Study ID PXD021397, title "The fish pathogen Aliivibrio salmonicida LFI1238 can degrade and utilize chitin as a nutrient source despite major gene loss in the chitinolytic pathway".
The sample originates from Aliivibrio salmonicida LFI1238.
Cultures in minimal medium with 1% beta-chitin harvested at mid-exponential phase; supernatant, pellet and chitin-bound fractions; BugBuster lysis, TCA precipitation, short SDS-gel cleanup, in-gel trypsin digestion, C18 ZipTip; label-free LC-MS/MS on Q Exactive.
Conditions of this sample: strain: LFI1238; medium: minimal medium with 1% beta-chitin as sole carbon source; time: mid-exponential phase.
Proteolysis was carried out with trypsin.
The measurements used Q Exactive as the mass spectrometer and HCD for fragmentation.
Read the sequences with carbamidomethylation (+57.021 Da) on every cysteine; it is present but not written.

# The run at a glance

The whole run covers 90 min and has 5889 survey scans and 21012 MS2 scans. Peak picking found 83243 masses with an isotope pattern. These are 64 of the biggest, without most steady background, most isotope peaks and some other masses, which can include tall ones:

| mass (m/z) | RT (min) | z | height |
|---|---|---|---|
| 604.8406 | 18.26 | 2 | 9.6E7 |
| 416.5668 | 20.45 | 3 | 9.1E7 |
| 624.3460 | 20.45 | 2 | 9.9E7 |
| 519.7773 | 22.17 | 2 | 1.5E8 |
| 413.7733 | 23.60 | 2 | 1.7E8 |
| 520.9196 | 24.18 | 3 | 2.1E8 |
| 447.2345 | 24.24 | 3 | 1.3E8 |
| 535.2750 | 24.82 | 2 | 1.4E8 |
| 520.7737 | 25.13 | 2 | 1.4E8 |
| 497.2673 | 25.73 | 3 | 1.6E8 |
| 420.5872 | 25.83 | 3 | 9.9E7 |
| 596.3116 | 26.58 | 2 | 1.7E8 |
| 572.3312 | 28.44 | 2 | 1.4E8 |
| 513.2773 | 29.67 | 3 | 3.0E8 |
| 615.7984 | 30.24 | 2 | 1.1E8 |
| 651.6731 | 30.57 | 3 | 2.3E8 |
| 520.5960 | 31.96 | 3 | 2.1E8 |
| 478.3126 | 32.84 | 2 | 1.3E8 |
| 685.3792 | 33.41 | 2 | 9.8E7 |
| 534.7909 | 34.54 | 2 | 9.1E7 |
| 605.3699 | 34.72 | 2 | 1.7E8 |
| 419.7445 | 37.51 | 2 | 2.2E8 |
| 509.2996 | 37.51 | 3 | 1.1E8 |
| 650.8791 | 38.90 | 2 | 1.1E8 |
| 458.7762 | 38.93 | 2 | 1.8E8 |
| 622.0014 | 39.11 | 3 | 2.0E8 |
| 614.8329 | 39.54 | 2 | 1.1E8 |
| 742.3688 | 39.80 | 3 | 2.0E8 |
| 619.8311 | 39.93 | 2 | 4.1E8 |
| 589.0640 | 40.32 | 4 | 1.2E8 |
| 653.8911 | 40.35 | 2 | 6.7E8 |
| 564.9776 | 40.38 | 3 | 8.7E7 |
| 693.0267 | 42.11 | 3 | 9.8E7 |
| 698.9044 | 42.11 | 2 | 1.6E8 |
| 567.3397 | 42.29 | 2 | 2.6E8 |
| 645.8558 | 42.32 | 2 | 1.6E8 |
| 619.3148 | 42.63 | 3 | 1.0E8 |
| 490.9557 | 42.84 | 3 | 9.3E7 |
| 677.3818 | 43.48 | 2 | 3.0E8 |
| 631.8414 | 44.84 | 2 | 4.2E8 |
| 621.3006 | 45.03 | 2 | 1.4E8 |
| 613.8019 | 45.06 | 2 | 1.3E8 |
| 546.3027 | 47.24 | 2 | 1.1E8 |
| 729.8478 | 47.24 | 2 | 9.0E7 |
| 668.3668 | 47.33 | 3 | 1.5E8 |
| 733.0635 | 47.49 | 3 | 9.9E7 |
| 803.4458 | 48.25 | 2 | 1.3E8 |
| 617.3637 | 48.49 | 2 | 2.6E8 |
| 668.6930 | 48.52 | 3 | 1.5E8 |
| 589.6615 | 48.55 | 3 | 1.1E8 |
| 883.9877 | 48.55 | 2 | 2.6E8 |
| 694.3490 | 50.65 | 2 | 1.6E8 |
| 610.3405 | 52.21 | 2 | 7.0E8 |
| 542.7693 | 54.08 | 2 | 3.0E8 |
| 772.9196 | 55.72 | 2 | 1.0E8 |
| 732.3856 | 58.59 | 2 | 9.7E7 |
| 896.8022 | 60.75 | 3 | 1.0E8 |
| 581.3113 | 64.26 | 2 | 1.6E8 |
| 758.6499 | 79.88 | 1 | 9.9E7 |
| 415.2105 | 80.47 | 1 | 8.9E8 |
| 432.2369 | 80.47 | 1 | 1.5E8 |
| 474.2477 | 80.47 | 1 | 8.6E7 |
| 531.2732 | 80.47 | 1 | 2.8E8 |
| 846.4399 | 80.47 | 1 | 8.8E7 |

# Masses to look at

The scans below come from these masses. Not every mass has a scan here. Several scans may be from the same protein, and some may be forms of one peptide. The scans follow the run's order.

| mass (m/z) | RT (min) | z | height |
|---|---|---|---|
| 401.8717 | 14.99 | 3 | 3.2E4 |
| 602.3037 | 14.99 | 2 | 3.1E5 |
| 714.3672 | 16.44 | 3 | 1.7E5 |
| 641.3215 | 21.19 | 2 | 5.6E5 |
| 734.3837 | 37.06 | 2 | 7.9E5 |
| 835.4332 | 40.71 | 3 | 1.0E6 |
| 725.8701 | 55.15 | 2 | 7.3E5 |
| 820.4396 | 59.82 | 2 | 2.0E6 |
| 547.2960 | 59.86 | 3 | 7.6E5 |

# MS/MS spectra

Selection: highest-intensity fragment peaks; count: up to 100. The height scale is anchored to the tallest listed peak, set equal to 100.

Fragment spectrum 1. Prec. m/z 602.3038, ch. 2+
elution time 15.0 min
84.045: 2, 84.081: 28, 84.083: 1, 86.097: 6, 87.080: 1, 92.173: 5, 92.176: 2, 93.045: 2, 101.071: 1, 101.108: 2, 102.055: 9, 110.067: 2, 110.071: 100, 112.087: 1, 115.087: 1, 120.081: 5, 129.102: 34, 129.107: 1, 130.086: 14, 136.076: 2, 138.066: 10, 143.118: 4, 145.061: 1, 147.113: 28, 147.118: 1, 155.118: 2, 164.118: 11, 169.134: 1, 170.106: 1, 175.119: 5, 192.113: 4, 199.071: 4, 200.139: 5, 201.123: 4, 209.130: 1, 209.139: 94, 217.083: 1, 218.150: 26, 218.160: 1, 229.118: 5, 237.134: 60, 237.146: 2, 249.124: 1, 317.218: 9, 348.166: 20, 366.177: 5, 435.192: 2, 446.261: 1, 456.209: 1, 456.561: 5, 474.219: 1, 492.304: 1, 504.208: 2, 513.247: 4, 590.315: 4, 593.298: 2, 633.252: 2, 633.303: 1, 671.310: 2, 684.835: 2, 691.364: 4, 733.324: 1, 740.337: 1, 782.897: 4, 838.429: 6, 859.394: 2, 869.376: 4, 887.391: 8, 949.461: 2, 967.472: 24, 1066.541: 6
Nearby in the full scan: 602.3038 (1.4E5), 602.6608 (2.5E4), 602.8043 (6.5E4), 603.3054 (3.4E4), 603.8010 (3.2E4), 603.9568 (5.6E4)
Potential peptides: {"HVEFTGSEVAK": "confident"}
Protein: Glutamate synthase [NADPH] large chain (gltB, B6EKZ4)
Peak labels: Imm-E-H2O = 84.05, Imm-K-NH3 = 84.08, Imm-K = 101.11, Imm-E = 102.06, Imm-H = 110.07, Imm-F = 120.08, y1-H2O = 129.10, y1-NH3 = 130.09, int GS = 145.06, y1 = 147.11, int SE-H2O = 199.07, y2-H2O = 200.14, y2-NH3 = 201.12, a2 = 209.14, int SE = 217.08, y2 = 218.15, int VE = 229.12, b2 = 237.13, int FT = 249.12, y3 = 317.22, b3-H2O = 348.17, b3 = 366.18, b8-H2O²⁺ = 435.19, y4 = 446.26, b4 = 513.25, y6 = 590.32, precursor-H2O²⁺ = 593.30, b6 = 671.31, y7 = 691.36, b7-H2O = 740.34, y8 = 838.43, a8 = 859.39, b8-H2O = 869.38, b8 = 887.39, y9-H2O = 949.46, y9 = 967.47, y10 = 1066.54

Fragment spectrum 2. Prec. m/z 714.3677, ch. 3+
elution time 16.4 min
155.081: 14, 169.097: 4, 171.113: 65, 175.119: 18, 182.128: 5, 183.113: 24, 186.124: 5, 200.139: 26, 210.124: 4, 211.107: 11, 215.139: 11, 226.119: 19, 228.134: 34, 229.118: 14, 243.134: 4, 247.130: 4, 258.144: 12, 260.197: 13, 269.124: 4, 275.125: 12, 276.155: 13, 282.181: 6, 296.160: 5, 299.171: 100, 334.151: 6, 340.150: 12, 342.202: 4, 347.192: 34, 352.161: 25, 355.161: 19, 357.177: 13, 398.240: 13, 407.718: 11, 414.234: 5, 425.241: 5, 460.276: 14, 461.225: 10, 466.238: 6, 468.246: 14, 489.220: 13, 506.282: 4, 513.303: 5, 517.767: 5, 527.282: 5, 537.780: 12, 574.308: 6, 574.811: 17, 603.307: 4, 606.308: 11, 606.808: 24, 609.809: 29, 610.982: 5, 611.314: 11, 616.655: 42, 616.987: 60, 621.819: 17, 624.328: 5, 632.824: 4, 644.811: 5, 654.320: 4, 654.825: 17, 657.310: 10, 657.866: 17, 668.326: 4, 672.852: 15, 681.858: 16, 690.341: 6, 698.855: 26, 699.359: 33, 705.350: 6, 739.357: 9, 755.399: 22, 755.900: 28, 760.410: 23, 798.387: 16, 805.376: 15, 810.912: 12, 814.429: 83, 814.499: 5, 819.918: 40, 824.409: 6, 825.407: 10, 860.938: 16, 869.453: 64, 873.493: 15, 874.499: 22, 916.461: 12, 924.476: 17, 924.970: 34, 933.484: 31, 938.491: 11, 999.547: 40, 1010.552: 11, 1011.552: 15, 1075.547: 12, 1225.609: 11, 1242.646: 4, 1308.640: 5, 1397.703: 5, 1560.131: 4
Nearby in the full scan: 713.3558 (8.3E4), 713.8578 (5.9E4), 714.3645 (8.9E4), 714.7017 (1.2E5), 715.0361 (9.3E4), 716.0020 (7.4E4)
Potential peptides: unknown

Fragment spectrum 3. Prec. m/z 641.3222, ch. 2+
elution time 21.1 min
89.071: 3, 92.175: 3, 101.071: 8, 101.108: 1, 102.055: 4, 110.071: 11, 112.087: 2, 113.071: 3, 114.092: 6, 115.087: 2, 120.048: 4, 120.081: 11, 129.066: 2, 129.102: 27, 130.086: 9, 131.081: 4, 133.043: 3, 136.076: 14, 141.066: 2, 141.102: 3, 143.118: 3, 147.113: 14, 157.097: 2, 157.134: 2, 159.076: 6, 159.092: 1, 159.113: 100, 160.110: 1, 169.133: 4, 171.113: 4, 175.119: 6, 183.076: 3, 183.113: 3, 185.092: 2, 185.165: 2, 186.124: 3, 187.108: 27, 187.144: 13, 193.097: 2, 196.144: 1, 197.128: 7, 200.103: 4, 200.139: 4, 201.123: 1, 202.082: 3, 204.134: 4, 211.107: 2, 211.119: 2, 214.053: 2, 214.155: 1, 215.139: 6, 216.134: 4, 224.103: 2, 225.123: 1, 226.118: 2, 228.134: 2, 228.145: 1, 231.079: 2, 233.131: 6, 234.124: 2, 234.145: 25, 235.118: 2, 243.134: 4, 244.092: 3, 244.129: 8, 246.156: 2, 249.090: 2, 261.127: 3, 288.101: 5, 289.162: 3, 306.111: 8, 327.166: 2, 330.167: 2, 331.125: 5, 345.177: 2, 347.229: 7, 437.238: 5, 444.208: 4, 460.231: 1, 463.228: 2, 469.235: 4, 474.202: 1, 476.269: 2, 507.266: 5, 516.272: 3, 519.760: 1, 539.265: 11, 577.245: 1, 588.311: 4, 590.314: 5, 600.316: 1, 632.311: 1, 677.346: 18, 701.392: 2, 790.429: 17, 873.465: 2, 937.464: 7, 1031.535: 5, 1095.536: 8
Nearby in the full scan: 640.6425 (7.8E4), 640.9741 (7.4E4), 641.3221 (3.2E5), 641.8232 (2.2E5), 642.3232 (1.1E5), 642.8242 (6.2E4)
Potential peptides: {"SVGTM(+15.99)LSNEISK": "confident"}
Protein: Glutamate synthase [NADPH] large chain (gltB, B6EKZ4)
Peak labels: Imm-K = 101.11, Imm-E = 102.06, y1-H2O = 129.10, y1-NH3 = 130.09, int GT-CO = 131.08, int GT-H2O = 141.07, y1 = 147.11, int VG = 157.10, int GT = 159.08, a2 = 159.11, int LS-H2O = 183.11, b2 = 187.11, int LS = 201.12, int SN = 202.08, int EI-CO = 215.14, a3 = 216.13, int EI-H2O = 225.12, b3-H2O = 226.12, int TM(+15.99)-H2O = 231.08, int M(+15.99)L-CO = 233.13, y2 = 234.15, int EI = 243.13, int NE = 244.09, b3 = 244.13, int TM(+15.99) = 249.09, int M(+15.99)L = 261.13, int GTM(+15.99)-H2O = 288.10, int GTM(+15.99) = 306.11, b4-H2O = 327.17, int EIS = 330.17, int SNE = 331.13, b4 = 345.18, y3 = 347.23, y8-CH4SO²⁺ = 437.24, int LSNE = 444.21, y8-H2O²⁺ = 460.23, y8²⁺ = 469.24, b5-H2O = 474.20, y4 = 476.27, y9²⁺ = 519.76, y10-H2O²⁺ = 539.27, y5 = 590.31, precursor-H2O²⁺ = 632.31, y6 = 677.35, y7 = 790.43, y8-CH4SO = 873.47, y8 = 937.46, y10-CH4SO = 1031.54, y10 = 1095.54

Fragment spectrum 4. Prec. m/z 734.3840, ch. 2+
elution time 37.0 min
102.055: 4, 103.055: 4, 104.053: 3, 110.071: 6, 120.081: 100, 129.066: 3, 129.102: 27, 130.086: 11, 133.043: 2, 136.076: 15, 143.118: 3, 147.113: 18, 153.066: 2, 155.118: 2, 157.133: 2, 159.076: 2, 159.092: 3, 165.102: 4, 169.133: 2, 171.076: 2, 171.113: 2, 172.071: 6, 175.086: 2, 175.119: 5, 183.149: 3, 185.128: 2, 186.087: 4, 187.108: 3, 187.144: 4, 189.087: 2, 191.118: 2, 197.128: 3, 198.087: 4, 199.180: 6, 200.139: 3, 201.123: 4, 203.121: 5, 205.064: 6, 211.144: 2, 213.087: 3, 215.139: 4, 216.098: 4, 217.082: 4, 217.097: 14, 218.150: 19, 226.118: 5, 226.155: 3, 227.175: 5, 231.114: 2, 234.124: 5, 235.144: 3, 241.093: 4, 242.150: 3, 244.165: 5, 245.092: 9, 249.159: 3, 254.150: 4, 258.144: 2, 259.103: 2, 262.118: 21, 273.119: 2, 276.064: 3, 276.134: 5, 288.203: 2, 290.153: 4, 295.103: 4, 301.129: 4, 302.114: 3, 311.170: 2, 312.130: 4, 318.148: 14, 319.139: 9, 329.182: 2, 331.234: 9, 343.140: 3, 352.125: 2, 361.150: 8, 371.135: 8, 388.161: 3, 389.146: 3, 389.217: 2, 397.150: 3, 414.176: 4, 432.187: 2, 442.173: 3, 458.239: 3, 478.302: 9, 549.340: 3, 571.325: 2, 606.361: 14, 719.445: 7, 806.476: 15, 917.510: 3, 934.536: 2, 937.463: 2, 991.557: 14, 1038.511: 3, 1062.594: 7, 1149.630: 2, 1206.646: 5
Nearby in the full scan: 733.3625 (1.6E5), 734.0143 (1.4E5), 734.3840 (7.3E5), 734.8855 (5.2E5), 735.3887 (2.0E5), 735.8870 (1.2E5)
Potential peptides: {"FNGSAGQSLGAFLAK": "confident"}
Protein: Glutamate synthase [NADPH] large chain (gltB, B6EKZ4)
Peak labels: Imm-F = 120.08, int AG = 129.07, y1-H2O = 129.10, y1-NH3 = 130.09, int LG-CO = 143.12, y1 = 147.11, int LA-CO = 157.13, int SA = 159.08, int LG = 171.11, int NG = 172.07, int LA = 185.13, int GQ = 186.09, int QS-H2O = 198.09, y2-H2O = 200.14, y2-NH3 = 201.12, int QS = 216.10, y2 = 218.15, a2 = 234.12, int NGS-H2O = 241.09, int LGA = 242.15, b2-NH3 = 245.09, int SLG = 258.14, int NGS = 259.10, b2 = 262.12, int GQS = 273.12, int GAF = 276.13, b3-H2O = 301.13, b3-NH3 = 302.11, int QSL-H2O = 311.17, b3 = 319.14, int QSL = 329.18, y3 = 331.23, b4-H2O = 388.16, b4-NH3 = 389.15, int LGAF = 389.22, y4 = 478.30, y5 = 549.34, y6 = 606.36, y7 = 719.45, y8 = 806.48, y9-NH3 = 917.51, y9 = 934.54, y10 = 991.56, y11 = 1062.59, y12 = 1149.63, y13 = 1206.65

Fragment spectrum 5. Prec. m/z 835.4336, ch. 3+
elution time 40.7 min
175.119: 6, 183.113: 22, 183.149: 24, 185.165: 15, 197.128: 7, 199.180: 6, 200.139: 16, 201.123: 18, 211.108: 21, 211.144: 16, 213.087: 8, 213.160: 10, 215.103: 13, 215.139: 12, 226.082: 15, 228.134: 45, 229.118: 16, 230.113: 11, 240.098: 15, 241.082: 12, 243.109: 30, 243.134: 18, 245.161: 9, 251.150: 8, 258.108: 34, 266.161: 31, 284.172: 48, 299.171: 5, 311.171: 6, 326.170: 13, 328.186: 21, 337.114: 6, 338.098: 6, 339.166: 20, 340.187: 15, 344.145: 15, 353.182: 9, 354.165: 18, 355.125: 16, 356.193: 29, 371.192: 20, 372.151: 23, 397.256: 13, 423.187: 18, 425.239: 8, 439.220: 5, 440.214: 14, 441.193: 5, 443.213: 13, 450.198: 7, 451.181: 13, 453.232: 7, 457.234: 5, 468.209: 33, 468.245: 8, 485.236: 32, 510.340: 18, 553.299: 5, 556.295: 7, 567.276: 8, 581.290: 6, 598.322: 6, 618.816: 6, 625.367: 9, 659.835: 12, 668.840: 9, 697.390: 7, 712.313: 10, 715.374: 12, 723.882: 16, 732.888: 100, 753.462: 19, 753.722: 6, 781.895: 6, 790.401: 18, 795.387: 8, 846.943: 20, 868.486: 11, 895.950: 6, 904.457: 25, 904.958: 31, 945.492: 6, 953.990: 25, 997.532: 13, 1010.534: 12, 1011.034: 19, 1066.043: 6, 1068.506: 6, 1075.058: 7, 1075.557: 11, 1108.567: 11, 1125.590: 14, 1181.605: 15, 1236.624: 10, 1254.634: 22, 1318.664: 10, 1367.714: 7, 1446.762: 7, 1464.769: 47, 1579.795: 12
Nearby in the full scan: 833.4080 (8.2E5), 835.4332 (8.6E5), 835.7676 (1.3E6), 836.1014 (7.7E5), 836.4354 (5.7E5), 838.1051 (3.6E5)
Potential peptides: {"LNQELVDLDPIEQEDKDLLHK": "confident"}
Protein: Glutamate synthase [NADPH] large chain (gltB, B6EKZ4)
Peak labels: int PI-CO = 183.15, int LV-CO = 185.17, a2 = 200.14, int DL-CO = 201.12, b2-NH3 = 211.11, int PI = 211.14, int DP = 213.09, int LV = 213.16, int VD = 215.10, int EL-CO = 215.14, b2 = 228.13, int DL = 229.12, int QE-CO = 230.11, int QE-H2O = 240.10, int NQ = 243.11, int EL = 243.13, int LH = 251.15, int QE = 258.11, y2-H2O = 266.16, y2 = 284.17, int LDP = 326.17, int LVD = 328.19, b3-NH3 = 339.17, int PIE = 340.19, int DLD = 344.15, int QEL-H2O = 353.18, b3 = 356.19, int QEL = 371.19, int NQE = 372.15, y3 = 397.26, int VDLD = 443.21, b4-NH3 = 468.21, int PIEQ = 468.25, b4 = 485.24, y4 = 510.34, b5-NH3 = 581.29, b5 = 598.32, y10-H2O²⁺ = 618.82, y5 = 625.37, b6 = 697.39, int PIEQED = 712.31, y12-H2O²⁺ = 723.88, y12²⁺ = 732.89, y6 = 753.46, y13-NH3²⁺ = 781.90, y13²⁺ = 790.40, b7-NH3 = 795.39, y14²⁺ = 846.94, y7 = 868.49, y15-NH3²⁺ = 895.95, y15²⁺ = 904.46, y15²⁺ iso1 = 904.96, y16²⁺ = 953.99, y8 = 997.53, y17²⁺ = 1010.53, y17²⁺ iso1 = 1011.03, y18-H2O²⁺ = 1066.04, y18²⁺ = 1075.06, y18²⁺ iso1 = 1075.56, y9-NH3 = 1108.57, y9 = 1125.59, y10-H2O = 1236.62, y10 = 1254.63, y11 = 1367.71, y12-H2O = 1446.76, y12 = 1464.77, y13 = 1579.80

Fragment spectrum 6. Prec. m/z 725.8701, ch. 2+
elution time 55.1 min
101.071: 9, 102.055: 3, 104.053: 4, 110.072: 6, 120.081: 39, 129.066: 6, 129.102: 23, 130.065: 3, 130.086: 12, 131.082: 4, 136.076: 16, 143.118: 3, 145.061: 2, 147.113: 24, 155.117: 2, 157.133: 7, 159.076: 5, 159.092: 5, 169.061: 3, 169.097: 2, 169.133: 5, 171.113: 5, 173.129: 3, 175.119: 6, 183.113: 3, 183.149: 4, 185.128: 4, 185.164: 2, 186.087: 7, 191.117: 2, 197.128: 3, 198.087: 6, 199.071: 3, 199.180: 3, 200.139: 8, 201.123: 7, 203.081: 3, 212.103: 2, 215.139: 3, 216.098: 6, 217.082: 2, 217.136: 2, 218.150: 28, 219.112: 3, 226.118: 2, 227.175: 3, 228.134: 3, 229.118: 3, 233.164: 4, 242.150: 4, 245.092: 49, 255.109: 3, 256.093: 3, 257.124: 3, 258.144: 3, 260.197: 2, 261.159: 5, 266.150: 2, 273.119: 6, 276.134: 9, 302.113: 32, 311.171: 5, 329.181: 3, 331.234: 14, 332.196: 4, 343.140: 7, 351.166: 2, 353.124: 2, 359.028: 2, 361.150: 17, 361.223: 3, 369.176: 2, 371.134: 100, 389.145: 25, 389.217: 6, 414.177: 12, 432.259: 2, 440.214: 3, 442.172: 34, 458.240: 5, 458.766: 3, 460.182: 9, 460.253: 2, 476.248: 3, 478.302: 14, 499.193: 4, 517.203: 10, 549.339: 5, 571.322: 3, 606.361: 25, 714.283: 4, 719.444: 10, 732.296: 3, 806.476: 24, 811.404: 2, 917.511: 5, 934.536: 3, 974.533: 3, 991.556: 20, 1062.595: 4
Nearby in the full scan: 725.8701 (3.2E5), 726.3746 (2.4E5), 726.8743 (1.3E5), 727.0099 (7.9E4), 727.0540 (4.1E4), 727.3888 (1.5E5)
Compared with scan 4, this peptide measures about 17.03 Da lighter. Recurring here: scan 4's y4, y5, y6, y7, y8, y9, y10 and y11. Shifted by that mass: scan 4's b2 to 245.09, b3 to 302.11.
Potential peptides: {"FN(-17.03)GSAGQSLGAFLAK": "leaning"}
Protein: Glutamate synthase [NADPH] large chain (gltB, B6EKZ4), if the peptide is right
Peak labels: Imm-Q = 101.07, Imm-F = 120.08, int AG = 129.07, y1-H2O = 129.10, y1-NH3 = 130.09, int SA-CO = 131.08, int LG-CO = 143.12, int GS = 145.06, y1 = 147.11, int LA-CO = 157.13, int SA = 159.08, int LG = 171.11, int LA = 185.13, int GQ = 186.09, int AF-CO = 191.12, int QS-H2O = 198.09, y2-H2O = 200.14, y2-NH3 = 201.12, int QS = 216.10, y2 = 218.15, int AF = 219.11, int FL-CO = 233.16, int LGA = 242.15, b2 = 245.09, int GQS-H2O = 255.11, int AGQ = 257.12, int SLG = 258.14, int FL = 261.16, int GQS = 273.12, int GAF = 276.13, b3 = 302.11, int QSL-H2O = 311.17, int QSL = 329.18, y3 = 331.23, int AFL = 332.20, a4 = 361.15, b4-H2O = 371.13, b4 = 389.15, int LGAF = 389.22, b5-H2O = 442.17, y9-H2O²⁺ = 458.77, b5 = 460.18, y4 = 478.30, b6-H2O = 499.19, b6 = 517.20, y5 = 549.34, y6 = 606.36, b8-H2O = 714.28, y7 = 719.44, b8 = 732.30, y8 = 806.48, y9-NH3 = 917.51, y9 = 934.54, y10-NH3 = 974.53, y10 = 991.56, y11 = 1062.60

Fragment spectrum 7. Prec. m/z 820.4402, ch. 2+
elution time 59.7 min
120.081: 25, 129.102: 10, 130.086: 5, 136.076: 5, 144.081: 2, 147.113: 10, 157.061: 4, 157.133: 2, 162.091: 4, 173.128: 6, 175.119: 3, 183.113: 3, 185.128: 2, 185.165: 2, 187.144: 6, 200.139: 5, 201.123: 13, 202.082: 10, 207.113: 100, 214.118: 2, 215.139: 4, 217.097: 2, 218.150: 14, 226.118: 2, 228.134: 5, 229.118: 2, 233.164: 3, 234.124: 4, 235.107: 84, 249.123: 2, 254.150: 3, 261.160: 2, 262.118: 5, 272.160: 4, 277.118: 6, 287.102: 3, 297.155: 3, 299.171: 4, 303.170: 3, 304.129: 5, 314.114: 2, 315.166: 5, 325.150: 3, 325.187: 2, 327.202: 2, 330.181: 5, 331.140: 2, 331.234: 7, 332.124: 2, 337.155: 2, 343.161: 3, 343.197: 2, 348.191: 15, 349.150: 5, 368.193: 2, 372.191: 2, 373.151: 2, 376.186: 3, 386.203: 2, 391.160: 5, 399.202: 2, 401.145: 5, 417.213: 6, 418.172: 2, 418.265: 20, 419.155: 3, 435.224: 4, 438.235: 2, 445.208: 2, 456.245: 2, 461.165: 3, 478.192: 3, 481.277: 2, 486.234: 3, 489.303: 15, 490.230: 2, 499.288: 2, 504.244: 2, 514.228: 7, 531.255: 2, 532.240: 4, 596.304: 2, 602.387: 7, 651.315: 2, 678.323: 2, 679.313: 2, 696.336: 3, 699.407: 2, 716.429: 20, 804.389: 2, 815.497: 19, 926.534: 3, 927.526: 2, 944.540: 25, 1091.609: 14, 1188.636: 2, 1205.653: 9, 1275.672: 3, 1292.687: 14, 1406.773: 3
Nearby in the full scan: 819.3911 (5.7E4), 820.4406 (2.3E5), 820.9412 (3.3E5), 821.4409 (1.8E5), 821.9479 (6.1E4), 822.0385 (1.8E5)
Potential peptides: {"SFLSNFEVNLASLAK": "confident"}
Protein: Glutamate synthase [NADPH] large chain (gltB, B6EKZ4)
Peak labels: Imm-F = 120.08, y1-H2O = 129.10, y1-NH3 = 130.09, y1 = 147.11, int LA-CO = 157.13, int LA = 185.13, y2-H2O = 200.14, y2-NH3 = 201.12, int SN = 202.08, a2 = 207.11, int VN = 214.12, b2-H2O = 217.10, y2 = 218.15, int NL = 228.13, int EV = 229.12, int FL-CO = 233.16, int NF-CO = 234.12, b2 = 235.11, int FE-CO = 249.12, int LAS-H2O = 254.15, int FL = 261.16, int NF = 262.12, int LAS = 272.16, int FE = 277.12, int LSN-H2O = 297.16, int NLA = 299.17, int LSN = 315.17, int EVN-H2O = 325.15, int VNL = 327.20, b3-H2O = 330.18, int SNF-H2O = 331.14, y3 = 331.23, int EVN = 343.16, int ASLA = 343.20, b3 = 348.19, int SNF = 349.15, int NFE-H2O = 373.15, int FEV = 376.19, int NLAS = 386.20, int NFE = 391.16, b4-H2O = 417.21, y4 = 418.27, b4 = 435.22, int EVNL = 456.25, int SNFE = 478.19, y5 = 489.30, int NFEV = 490.23, b5-H2O = 531.26, b5-NH3 = 532.24, y6 = 602.39, b6-H2O = 678.32, b6-NH3 = 679.31, b6 = 696.34, y7-NH3 = 699.41, y7 = 716.43, y8 = 815.50, y9-H2O = 926.53, y9 = 944.54, y10 = 1091.61, y11 = 1205.65, y12 = 1292.69

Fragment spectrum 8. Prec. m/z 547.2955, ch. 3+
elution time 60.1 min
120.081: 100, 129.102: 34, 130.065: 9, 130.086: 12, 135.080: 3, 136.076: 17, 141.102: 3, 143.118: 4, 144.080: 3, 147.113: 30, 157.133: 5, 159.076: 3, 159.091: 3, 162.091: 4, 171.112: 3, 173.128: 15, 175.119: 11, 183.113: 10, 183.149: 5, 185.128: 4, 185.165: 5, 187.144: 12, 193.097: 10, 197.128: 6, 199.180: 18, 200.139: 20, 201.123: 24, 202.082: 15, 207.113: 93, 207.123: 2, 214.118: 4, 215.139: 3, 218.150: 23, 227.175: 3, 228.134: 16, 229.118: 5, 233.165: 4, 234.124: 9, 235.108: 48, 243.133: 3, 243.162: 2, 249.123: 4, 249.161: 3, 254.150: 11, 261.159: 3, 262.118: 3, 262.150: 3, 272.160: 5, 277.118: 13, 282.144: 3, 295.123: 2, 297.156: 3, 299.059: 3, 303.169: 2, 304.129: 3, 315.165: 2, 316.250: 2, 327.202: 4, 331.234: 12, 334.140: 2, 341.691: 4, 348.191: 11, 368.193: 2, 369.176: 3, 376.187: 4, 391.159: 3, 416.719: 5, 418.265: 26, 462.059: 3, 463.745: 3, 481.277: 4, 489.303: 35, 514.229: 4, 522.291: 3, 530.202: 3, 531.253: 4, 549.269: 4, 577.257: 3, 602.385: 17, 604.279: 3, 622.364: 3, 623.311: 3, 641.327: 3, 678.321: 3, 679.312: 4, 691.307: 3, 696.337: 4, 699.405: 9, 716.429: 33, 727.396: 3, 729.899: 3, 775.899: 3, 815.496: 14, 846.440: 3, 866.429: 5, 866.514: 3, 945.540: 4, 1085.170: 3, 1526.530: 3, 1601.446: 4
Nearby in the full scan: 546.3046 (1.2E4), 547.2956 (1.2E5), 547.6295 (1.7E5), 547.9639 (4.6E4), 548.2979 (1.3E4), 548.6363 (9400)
The same neutral mass as scan 7, at another charge and at about the same time. Shared peaks include that scan's y1, y2, y3, y4, y5, y6, y7 and y8.
Potential peptides: {"SFLSNFEVNLASLAK": "confident"}
Protein: Glutamate synthase [NADPH] large chain (gltB, B6EKZ4)
Peak labels: Imm-F = 120.08, y1-H2O = 129.10, y1-NH3 = 130.09, y1 = 147.11, int LA-CO = 157.13, int AS = 159.08, int LA = 185.13, y2-H2O = 200.14, y2-NH3 = 201.12, int SN = 202.08, a2 = 207.11, int VN = 214.12, y2 = 218.15, int NL = 228.13, int EV = 229.12, int FL-CO = 233.17, int NF-CO = 234.12, b2 = 235.11, int FE-CO = 249.12, int LAS-H2O = 254.15, int FL = 261.16, int NF = 262.12, int LAS = 272.16, int FE = 277.12, int LSN-H2O = 297.16, int LSN = 315.17, int VNL = 327.20, y3 = 331.23, b3 = 348.19, int FEV = 376.19, int NFE = 391.16, y4 = 418.27, y5 = 489.30, b5-H2O = 531.25, b5 = 549.27, y6 = 602.39, b6-H2O = 678.32, b6-NH3 = 679.31, b6 = 696.34, y7-NH3 = 699.41, y7 = 716.43, y8 = 815.50

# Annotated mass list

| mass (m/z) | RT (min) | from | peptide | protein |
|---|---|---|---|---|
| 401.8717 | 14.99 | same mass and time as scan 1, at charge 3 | HVEFTGSEVAK | gltB |
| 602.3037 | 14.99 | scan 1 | HVEFTGSEVAK | gltB |
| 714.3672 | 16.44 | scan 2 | no label | - |
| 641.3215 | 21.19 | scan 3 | SVGTM(+15.99)LSNEISK | gltB |
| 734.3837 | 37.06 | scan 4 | FNGSAGQSLGAFLAK | gltB |
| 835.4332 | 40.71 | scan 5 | LNQELVDLDPIEQEDKDLLHK | gltB |
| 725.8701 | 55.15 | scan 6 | FN(-17.03)GSAGQSLGAFLAK (uncertain) | gltB, if the peptide is right |
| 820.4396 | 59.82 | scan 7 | SFLSNFEVNLASLAK | gltB |
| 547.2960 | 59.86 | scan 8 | SFLSNFEVNLASLAK | gltB |

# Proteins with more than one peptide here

- Scans 1, 3, 4, 5, 7 and 8: 5 peptides of Glutamate synthase [NADPH] large chain (gltB, B6EKZ4). These scans cover residues 1274-1285, 1300-1314, 1437-1457 and 1462-1487 of its 1515 residues. Scan 6 may belong here too.